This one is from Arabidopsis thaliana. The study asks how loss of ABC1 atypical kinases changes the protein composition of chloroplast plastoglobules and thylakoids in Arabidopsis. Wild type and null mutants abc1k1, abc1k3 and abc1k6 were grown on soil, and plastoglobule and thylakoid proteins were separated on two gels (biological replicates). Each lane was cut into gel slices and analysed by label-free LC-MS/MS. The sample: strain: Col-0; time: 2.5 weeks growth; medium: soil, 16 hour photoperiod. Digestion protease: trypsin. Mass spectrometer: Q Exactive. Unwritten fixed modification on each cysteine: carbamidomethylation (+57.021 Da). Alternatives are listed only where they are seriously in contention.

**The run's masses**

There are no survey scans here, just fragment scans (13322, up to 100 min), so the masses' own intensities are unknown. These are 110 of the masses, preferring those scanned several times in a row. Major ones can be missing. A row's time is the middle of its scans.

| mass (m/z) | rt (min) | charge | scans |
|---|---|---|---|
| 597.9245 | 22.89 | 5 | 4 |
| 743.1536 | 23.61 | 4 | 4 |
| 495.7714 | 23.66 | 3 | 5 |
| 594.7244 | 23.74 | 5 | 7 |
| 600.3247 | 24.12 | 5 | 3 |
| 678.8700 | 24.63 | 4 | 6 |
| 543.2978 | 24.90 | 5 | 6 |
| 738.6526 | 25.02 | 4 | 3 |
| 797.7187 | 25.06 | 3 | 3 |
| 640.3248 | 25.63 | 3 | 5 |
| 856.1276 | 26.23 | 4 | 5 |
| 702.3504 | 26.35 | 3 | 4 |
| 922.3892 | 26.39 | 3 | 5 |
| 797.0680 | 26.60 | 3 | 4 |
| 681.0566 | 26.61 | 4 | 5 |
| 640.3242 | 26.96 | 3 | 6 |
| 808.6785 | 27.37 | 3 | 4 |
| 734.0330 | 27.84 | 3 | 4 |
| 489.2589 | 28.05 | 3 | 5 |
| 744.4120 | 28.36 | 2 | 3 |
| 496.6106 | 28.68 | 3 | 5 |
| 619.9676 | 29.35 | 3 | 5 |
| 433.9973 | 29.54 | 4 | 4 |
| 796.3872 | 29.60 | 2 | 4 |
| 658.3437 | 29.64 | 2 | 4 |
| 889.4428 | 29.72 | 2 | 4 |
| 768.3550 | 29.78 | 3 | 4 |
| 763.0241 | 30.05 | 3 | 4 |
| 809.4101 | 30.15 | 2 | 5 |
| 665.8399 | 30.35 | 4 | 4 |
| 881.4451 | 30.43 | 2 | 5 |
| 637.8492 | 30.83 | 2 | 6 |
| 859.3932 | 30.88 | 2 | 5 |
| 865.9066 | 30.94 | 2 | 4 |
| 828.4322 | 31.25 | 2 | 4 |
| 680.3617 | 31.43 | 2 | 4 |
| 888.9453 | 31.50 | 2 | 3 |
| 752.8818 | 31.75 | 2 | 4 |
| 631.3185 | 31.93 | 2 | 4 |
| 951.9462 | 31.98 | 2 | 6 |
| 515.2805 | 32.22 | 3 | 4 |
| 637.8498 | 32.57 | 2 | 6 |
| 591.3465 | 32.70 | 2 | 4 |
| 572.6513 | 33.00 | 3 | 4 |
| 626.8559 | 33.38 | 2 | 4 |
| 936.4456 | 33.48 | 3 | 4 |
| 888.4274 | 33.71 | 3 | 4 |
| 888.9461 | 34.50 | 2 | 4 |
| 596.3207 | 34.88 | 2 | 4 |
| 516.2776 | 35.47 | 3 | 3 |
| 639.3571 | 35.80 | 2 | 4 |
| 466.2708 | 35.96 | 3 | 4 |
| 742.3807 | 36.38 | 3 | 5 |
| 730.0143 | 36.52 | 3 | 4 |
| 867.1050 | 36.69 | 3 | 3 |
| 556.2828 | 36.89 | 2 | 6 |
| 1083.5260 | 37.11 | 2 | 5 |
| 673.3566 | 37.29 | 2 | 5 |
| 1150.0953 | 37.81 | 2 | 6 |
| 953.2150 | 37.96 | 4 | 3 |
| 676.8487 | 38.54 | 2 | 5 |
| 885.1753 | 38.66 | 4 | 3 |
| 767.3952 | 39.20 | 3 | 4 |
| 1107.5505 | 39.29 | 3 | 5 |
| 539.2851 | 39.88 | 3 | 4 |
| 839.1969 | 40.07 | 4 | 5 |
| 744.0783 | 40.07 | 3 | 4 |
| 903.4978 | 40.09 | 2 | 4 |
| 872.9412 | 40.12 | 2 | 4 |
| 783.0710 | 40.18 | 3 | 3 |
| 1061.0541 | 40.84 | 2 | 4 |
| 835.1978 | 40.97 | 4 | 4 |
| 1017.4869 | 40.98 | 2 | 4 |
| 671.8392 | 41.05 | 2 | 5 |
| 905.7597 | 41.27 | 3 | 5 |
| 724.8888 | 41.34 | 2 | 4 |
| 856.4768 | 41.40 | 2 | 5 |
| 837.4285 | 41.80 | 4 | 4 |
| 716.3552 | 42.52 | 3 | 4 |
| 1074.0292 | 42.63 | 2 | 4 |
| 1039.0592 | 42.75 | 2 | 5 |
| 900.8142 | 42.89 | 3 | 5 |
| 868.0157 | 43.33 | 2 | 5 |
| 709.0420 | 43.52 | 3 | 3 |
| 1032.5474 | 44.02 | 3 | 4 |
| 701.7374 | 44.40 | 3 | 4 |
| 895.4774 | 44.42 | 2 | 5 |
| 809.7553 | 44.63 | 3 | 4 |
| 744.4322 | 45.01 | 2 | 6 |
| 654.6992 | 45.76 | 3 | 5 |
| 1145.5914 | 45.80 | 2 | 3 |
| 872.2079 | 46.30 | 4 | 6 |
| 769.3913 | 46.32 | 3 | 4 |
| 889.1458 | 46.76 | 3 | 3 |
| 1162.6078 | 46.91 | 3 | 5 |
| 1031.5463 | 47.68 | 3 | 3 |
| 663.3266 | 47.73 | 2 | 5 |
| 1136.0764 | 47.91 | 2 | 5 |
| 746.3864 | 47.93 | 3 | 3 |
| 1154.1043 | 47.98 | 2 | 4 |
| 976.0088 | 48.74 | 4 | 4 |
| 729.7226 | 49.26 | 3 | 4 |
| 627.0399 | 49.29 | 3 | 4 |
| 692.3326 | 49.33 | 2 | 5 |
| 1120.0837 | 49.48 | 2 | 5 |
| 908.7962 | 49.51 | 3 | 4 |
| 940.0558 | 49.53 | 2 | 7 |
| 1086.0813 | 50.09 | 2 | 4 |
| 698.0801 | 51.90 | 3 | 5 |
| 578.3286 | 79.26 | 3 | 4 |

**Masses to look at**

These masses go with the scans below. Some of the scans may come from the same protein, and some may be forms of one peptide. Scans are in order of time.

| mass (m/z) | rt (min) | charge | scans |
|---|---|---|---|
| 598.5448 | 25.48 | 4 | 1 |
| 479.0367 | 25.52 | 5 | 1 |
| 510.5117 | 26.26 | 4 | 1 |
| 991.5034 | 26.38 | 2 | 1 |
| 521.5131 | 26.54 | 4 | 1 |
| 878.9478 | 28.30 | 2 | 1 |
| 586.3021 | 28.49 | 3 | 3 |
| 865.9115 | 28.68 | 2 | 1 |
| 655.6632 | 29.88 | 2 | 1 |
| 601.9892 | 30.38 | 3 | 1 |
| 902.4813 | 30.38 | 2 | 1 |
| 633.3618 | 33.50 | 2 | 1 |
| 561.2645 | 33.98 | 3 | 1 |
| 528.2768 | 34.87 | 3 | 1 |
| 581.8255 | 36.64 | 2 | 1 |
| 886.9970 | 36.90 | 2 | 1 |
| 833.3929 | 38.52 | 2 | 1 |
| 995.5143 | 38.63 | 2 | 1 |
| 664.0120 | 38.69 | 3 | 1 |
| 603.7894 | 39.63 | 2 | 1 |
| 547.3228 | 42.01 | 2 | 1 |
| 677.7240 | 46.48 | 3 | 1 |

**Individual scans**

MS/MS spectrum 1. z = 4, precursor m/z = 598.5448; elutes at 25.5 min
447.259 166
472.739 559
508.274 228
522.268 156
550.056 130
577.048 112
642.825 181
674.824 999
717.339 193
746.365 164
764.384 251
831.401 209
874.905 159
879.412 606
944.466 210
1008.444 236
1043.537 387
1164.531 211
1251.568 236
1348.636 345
Top hit: LEEAHHLNVPSGVEDSTEKDGK (good)
What each peak is:
y4	447.259
b8++	472.739
b9++	522.268
b12++	642.825
y13++	674.824
b6	717.339
y7-H2O	746.365
y7	764.384
y8	879.412
b8	944.466
y9	1008.444
b9	1043.537
y11	1164.531
y12	1251.568
y13	1348.636

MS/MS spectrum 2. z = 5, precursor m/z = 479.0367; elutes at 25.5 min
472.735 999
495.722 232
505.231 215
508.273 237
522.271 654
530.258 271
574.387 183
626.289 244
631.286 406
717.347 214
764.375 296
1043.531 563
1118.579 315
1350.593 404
Same neutral mass as scan 1, in a different charge state and at about the same time. The peaks in common include that scan's b8++, b9, b9++ and y7.
Top hit: LEEAHHLNVPSGVEDSTEKDGK (tentative)
What each peak is:
b8++	472.735
y9-H2O++	495.722
b9++	522.271
y12++	626.289
y7	764.375
b9	1043.531

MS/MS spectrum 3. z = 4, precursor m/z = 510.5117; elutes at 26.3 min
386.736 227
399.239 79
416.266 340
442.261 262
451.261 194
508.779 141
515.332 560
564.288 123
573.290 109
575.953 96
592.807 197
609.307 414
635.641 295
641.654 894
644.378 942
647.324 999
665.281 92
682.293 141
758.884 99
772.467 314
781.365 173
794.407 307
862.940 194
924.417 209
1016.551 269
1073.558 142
Top hit: no reliable match

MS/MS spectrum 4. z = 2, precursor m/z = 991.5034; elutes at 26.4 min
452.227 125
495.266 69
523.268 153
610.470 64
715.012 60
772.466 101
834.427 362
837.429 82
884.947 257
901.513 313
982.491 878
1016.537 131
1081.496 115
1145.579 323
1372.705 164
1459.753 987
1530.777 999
Top hit: VNTHASNLEDEKEVLQR (firm)
What each peak is:
b4	452.227
a5	495.266
b5	523.268
y6	772.466
y14++	834.427
b8	837.429
y15++	884.947
y7	901.513
precursor-H2O++	982.491
y8	1016.537
b10	1081.496
y9	1145.579
y11	1372.705
y12	1459.753
y13	1530.777

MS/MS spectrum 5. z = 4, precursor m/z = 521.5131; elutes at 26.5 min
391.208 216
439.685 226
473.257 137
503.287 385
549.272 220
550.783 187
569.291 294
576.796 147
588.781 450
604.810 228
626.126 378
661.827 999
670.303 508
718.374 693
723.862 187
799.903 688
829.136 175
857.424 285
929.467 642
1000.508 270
Top hit: EQINYINAHATSTHAGDIK (good)
What each peak is:
y5	503.287
y11++	569.291
y12++	604.810
y13++	661.827
y14++	718.374
y15++	799.903
b7-H2O	857.424
y9	929.467
y10	1000.508

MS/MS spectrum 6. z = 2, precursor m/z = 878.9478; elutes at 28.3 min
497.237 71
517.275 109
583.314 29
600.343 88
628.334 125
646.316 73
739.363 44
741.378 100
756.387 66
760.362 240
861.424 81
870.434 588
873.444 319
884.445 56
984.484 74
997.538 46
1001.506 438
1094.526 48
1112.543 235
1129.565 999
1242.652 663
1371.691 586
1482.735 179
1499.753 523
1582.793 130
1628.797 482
Top hit: KEQEIQQLNENLDR (firm)
What each peak is:
b4-H2O	497.237
y4	517.275
b5	628.334
y5	646.316
b6-NH3	739.363
y12-H2O++	741.378
b6	756.387
y6	760.362
precursor-NH3++	870.434
y7	873.444
b7	884.445
y8-NH3	984.484
b8	997.538
y8	1001.506
y9-NH3	1112.543
y9	1129.565
y10	1242.652
y11	1371.691
y12-NH3	1482.735
y12	1499.753
b13	1582.793
y13	1628.797

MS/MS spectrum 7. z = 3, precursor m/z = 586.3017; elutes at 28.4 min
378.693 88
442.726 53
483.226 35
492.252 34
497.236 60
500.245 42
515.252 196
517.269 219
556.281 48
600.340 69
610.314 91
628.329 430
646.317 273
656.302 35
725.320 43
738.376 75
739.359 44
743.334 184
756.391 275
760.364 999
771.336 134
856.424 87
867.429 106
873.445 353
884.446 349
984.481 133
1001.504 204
The same neutral mass as scan 6, at another charge and at about the same time. Shared peaks include that scan's b5, b6, b7, y4, y5, y6, y7 and y8.
Top hit: KEQEIQQLNENLDR (firm)
What each peak is:
b6++	378.693
b7++	442.726
y8-H2O++	492.252
b4-H2O	497.236
y4-NH3	500.245
b4	515.252
y4	517.269
b9++	556.281
a5	600.340
b5-H2O	610.314
b5	628.329
y5	646.317
b6-H2O	738.376
b6-NH3	739.359
y6-NH3	743.334
b6	756.391
y6	760.364
y7-NH3	856.424
b7-NH3	867.429
y7	873.445
b7	884.446
y8-NH3	984.481
y8	1001.504

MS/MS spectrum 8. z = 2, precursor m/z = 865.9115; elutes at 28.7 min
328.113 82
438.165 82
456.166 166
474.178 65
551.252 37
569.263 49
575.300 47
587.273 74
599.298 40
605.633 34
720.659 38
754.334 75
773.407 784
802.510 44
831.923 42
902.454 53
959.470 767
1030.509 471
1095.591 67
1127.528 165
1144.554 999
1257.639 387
Top hit: EDTQLNAGEPTEEGIK (good)
What each peak is:
b3-H2O	328.113
b4	474.178
b5-H2O	569.263
y5	575.300
b5	587.273
b7-H2O	754.334
y7	773.407
y8	902.454
y9	959.470
y10	1030.509
y11-NH3	1127.528
y11	1144.554
y12	1257.639

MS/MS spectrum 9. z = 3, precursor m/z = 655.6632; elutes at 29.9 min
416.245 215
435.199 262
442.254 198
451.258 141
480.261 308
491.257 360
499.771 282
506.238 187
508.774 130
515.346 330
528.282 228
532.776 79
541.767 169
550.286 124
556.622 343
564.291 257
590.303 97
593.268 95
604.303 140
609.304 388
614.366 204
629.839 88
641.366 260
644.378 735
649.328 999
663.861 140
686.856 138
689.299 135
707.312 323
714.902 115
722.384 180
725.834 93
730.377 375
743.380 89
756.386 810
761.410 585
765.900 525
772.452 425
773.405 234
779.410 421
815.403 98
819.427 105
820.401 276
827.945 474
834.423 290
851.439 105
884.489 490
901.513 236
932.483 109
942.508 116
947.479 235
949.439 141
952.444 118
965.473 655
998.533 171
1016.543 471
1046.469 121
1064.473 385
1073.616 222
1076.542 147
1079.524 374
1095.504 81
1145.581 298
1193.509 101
Compared with scan 4, the neutral mass is about 17.02 Da lighter. Recurring here: scan 4's y7, y8, y9 and y14++. Shifted by that mass: that scan's b4 to 435.199, b5 to 506.238, b8 to 820.401, b10 to 1064.473.
Top hit: VN[-17.0265]THASNLEDEKEVLQR (fair)
What each peak is:
b4	435.199
y7-H2O++	442.254
y7++	451.258
y8-H2O++	499.771
b5	506.238
y8++	508.774
y14+++	556.622
y9-H2O++	564.291
y15+++	590.303
b6	593.268
y10++	629.839
y5	644.378
y11++	686.856
b7-H2O	689.299
b7	707.312
b13++	725.834
y12++	730.377
y13++	765.900
b8	820.401
y14++	834.423
y7-NH3	884.489
y7	901.513
b9	949.439
y8-H2O	998.533
y8	1016.543
b10-H2O	1046.469
b10	1064.473
y9	1145.581
b11	1193.509

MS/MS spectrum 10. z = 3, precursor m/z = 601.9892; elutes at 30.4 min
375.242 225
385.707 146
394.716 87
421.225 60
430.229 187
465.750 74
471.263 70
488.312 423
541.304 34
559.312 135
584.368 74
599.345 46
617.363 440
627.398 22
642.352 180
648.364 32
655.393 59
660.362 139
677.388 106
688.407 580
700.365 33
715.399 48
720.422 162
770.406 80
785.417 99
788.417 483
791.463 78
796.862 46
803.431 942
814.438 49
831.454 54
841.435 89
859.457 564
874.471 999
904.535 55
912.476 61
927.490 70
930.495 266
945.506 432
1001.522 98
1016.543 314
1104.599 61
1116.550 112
Top hit: KLTSETQAAADAELISR (firm)
What each peak is:
y3	375.242
b7-H2O++	385.707
b7++	394.716
b8-H2O++	421.225
b8++	430.229
b9++	465.750
y4	488.312
b5-H2O	541.304
b5	559.312
y5-H2O	599.345
y5	617.363
b6-H2O	642.352
b6	660.362
y6	688.407
b7-H2O	770.406
y7-H2O	785.417
b7	788.417
y7	803.431
b8-H2O	841.435
b8	859.457
y8	874.471
b9-H2O	912.476
y9-H2O	927.490
b9	930.495
y9	945.506
b10	1001.522
y10	1016.543
b11	1116.550

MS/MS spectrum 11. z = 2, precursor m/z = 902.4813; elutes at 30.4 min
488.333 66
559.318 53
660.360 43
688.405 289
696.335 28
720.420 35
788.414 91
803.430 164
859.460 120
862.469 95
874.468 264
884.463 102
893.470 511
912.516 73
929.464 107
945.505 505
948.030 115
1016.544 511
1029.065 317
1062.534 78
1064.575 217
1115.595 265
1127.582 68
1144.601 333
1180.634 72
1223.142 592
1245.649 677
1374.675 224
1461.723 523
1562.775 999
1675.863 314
The same neutral mass as scan 10, in a different charge state and at about the same time. Recurring here: scan 10's b6, b7, b8, y6, y7, y8, y9 and y10.
Top hit: KLTSETQAAADAELISR (firm)
What each peak is:
b5	559.318
b6	660.360
y6	688.405
b7	788.414
y7	803.430
b8	859.460
y8	874.468
precursor-H2O++	893.470
y9	945.505
y10	1016.544
y11-NH3	1127.582
y11	1144.601
y12	1245.649
y14	1461.723
y15	1562.775
y16	1675.863

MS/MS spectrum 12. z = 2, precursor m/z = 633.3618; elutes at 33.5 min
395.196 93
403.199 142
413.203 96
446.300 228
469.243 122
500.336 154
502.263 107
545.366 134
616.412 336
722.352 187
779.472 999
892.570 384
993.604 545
Top hit: SGQTLYAVSVIK (good)
What each peak is:
y4	446.300
b5-H2O	469.243
y5	545.366
y6	616.412
y7	779.472
y9	993.604

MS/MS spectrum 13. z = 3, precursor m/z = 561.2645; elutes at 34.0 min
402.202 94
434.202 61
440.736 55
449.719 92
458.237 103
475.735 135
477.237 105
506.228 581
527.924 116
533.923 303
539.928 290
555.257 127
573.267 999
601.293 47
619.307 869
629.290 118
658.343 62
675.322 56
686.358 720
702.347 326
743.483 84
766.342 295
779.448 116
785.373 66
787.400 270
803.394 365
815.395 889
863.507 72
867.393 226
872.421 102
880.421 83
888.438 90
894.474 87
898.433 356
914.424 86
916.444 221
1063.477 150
Top hit: DRVSDLETM[+15.9949]LDESR (firm)
What each peak is:
y7-CH4SO++	402.202
y7++	434.202
b8-H2O++	449.719
b4	458.237
y4	506.228
precursor-CH4SO+++	539.928
y9++	555.257
b5	573.267
y5-H2O	601.293
y5	619.307
b6	686.358
y6-CH4SO	702.347
y6	766.342
a7	787.400
y7-CH4SO	803.394
b7	815.395
y7	867.393
b8-H2O	898.433
b8	916.444
b9	1063.477

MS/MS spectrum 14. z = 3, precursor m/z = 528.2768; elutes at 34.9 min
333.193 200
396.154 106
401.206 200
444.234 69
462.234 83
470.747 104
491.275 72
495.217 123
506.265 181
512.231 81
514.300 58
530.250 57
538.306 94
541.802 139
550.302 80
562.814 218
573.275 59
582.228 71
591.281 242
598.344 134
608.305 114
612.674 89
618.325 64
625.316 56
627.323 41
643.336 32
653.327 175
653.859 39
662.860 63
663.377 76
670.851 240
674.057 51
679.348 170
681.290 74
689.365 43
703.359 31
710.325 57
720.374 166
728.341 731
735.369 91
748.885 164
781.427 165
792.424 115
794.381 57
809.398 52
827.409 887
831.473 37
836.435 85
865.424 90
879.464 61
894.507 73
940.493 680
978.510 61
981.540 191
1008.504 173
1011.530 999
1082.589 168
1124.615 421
Top hit: LESELAIVHEEWK (firm)
What each peak is:
y2	333.193
internal HEE	396.154
internal SELA	401.206
y3	462.234
y7++	470.747
y8++	506.265
y9++	562.814
y4-H2O	573.275
y4	591.281
y10-H2O++	618.325
b6-H2O	625.316
y10++	627.323
b6	643.336
y11++	670.851
y5-H2O	710.325
y5	728.341
y12++	735.369
y6-H2O	809.398
y6	827.409
y7	940.493
y8	1011.530
y9	1124.615
Apparently also in the isolation window: SGDELTSLKDYVTR [z=3] - y5 653.327, y6 781.427, y7 894.507, y8 981.540, y9 1082.589

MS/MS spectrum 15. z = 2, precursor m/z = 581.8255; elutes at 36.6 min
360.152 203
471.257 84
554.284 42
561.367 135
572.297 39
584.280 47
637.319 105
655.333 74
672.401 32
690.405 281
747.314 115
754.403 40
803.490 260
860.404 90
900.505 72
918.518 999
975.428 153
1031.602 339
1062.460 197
Top hit: MLDIELTTVK (firm)
What each peak is:
y5	561.367
b5-H2O	584.280
y6-H2O	672.401
y6	690.405
y7	803.490
y8-H2O	900.505
y8	918.518
y9	1031.602

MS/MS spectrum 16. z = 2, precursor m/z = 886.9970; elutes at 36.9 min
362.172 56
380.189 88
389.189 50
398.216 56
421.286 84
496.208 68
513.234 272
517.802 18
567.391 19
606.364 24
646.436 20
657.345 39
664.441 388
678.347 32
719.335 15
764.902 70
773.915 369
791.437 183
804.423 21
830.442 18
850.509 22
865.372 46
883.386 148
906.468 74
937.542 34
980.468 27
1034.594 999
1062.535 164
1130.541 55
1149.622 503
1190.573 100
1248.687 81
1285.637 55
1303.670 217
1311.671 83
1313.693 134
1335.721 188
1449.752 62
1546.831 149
Top hit: LLPNSVDPSGEPPLLPK (firm)
What each peak is:
internal PPLL	421.286
internal PNSVD	513.234
y10++	517.802
y5	567.391
b6-H2O	606.364
y6	664.441
y15-H2O++	764.902
y15++	773.915
y8	850.509
b9-NH3	906.468
y9	937.542
y10	1034.594
y11	1149.622
y12	1248.687
b13-H2O	1285.637
b13	1303.670
y13	1335.721
y14	1449.752
y15	1546.831

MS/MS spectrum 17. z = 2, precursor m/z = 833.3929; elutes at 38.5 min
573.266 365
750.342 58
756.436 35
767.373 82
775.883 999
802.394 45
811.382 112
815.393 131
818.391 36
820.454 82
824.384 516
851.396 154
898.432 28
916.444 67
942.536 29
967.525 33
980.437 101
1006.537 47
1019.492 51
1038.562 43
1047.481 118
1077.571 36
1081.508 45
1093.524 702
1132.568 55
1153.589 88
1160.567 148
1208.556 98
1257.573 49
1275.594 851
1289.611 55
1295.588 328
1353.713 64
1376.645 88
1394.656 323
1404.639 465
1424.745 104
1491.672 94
Against scan 13, this peptide measures about 16.00 Da lighter. Recurring here: scan 13's b5, b7 and b8. Shifted by that mass: that scan's b9 to 1047.481, y6 to 750.342, y7 to 851.396.
Top hit: DRVSDLETMLDESR (firm)
What each peak is:
b5	573.266
y6	750.342
y13-NH3++	767.373
y13++	775.883
b7	815.393
precursor-H2O++	824.384
y7	851.396
b8-H2O	898.432
b8	916.444
y8	980.437
a9	1019.492
b9	1047.481
y9	1093.524
a10	1132.568
b10	1160.567
y10	1208.556
b11-H2O	1257.573
b11	1275.594
y11	1295.588
y12-H2O	1376.645
y12	1394.656
b12	1404.639
b13	1491.672

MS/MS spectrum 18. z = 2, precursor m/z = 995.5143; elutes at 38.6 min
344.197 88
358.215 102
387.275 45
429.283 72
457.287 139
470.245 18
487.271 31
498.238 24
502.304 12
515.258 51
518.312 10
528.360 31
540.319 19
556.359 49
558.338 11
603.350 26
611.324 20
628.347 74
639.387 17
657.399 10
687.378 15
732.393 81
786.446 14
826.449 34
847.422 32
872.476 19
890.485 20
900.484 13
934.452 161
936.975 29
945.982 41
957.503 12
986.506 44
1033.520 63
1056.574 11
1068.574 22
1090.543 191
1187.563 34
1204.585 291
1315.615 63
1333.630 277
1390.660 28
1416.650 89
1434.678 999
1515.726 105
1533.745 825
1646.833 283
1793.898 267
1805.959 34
Top hit: VPFIVTENGVSDETDVIR (firm)
What each peak is:
b3	344.197
internal PFI	358.215
y3	387.275
b4	457.287
y4	502.304
a5	528.360
b5	556.359
y5	603.350
b6-H2O	639.387
b6	657.399
internal PFIVTE	687.378
y6	732.393
b7	786.446
y7	847.422
b8	900.484
y8	934.452
y17-H2O++	936.975
y17++	945.982
b9	957.503
precursor-H2O++	986.506
y9	1033.520
b10	1056.574
y10	1090.543
y11-NH3	1187.563
y11	1204.585
y12-H2O	1315.615
y12	1333.630
y13-H2O	1416.650
y13	1434.678
y14-H2O	1515.726
y14	1533.745
y15	1646.833
y16	1793.898

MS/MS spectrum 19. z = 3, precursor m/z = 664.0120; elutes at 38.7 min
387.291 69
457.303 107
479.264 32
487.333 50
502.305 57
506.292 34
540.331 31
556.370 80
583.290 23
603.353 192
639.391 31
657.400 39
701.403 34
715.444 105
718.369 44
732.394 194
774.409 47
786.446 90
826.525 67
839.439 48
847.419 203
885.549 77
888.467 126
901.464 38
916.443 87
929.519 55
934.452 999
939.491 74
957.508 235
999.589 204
The same neutral mass as scan 18, in a different charge state and at about the same time. The peaks in common include scan 18's b6, b7, b9, y4, y5, y6, y7 and y8.
Top hit: VPFIVTENGVSDETDVIR (good)
What each peak is:
y4	502.305
y5	603.353
b6-H2O	639.391
b6	657.400
y6	732.394
b7	786.446
y7	847.419
y8-H2O	916.443
a9	929.519
y8	934.452
b9-H2O	939.491
b9	957.508

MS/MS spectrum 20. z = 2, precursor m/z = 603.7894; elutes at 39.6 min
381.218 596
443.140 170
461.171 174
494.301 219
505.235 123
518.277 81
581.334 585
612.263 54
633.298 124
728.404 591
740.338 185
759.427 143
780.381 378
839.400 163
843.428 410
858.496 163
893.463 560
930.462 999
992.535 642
Top hit: EFSDFSISFK (firm)
What each peak is:
y3	381.218
b4-H2O	461.171
y4	494.301
y5	581.334
y6	728.404
y7	843.428
y8	930.462

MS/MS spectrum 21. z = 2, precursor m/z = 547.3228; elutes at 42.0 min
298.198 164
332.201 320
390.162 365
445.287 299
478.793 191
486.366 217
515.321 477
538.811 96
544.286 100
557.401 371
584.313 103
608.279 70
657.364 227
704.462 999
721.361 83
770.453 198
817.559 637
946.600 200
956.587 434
Top hit: M[+15.9949]ELFALLIK (firm)
What each peak is:
b3	390.162
y4	486.366
precursor-CH4SO++	515.321
precursor-NH3++	538.811
y5	557.401
b5	608.279
b6-CH4SO	657.364
y6	704.462
b6	721.361
y7	817.559
y8	946.600

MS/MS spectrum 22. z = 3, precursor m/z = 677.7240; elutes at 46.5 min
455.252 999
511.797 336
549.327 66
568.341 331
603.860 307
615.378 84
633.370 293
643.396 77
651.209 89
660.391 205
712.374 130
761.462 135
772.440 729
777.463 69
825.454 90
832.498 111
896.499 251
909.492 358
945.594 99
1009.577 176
Top hit: RPYLIEHLLALYAAM[+15.9949]LK (good)
What each peak is:
b7++	455.252
b8++	511.797
b9++	568.341
b10++	603.860
b5	643.396
b11++	660.391
y6	712.374
y7-CH4SO	761.462
b6	772.440
b13++	777.463
y7	825.454
y8-CH4SO	832.498
y8	896.499
b7	909.492
y9	1009.577

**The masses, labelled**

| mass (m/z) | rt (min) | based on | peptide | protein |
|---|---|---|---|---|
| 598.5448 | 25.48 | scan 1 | LEEAHHLNVPSGVEDSTEKDGK | MIC60 |
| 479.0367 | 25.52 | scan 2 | LEEAHHLNVPSGVEDSTEKDGK (uncertain) | MIC60, if the peptide is right |
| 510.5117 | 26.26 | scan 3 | unlabelled | - |
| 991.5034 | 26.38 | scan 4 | VNTHASNLEDEKEVLQR | MFP1 |
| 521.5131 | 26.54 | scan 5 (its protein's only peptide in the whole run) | EQINYINAHATSTHAGDIK | KAS2 (rests on one peptide) |
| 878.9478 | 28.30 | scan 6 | KEQEIQQLNENLDR | MFP1 |
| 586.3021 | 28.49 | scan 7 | KEQEIQQLNENLDR | MFP1 |
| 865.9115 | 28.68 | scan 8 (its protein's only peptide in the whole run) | EDTQLNAGEPTEEGIK | EX2 (rests on one peptide) |
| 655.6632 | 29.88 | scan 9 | VN[-17.0265]THASNLEDEKEVLQR (uncertain) | MFP1, if the peptide is right |
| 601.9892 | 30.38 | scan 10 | KLTSETQAAADAELISR | MFP1 |
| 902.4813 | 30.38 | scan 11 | KLTSETQAAADAELISR | MFP1 |
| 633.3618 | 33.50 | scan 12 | SGQTLYAVSVIK | HCF152 |
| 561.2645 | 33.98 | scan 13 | DRVSDLETM[+15.9949]LDESR | MFP1 |
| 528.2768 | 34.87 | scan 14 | LESELAIVHEEWK | MFP1 |
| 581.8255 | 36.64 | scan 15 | MLDIELTTVK | MFP1 |
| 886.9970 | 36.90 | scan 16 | LLPNSVDPSGEPPLLPK | HCF152 |
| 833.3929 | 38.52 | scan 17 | DRVSDLETMLDESR | MFP1 |
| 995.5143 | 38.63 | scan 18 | VPFIVTENGVSDETDVIR | hypothetical protein (A0A7G2EIX0) |
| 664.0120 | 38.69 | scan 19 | VPFIVTENGVSDETDVIR | hypothetical protein (A0A7G2EIX0) |
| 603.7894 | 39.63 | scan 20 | EFSDFSISFK | VSR3 (or a close relative) |
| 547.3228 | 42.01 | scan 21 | M[+15.9949]ELFALLIK | hypothetical protein (A0A7G2EIX0) |
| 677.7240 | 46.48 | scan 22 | RPYLIEHLLALYAAM[+15.9949]LK | hypothetical protein (A0A7G2EIX0) |

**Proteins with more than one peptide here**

- Scans 4, 6, 7, 10, 11, 13, 14, 15 and 17: 6 peptides of MAR-binding filament-like protein 1 (MFP1, Q9LW85). These scans cover residues 373-403, 428-437, 455-468, 474-486 and 618-634 of its 726 residues. Scan 9 may belong here too.
- Scans 12 and 16: 2 peptides of Pentatricopeptide repeat-containing protein At3g09650, chloroplastic (HCF152, Q9SF38). These scans cover residues 166-177 and 392-408 of its 778 residues.
- Scans 18, 19, 21 and 22: 3 peptides of hypothetical protein (AT9943_LOCUS10295, A0A7G2EIX0). These scans cover residues 1-9 and 423-457 of its 3277 residues.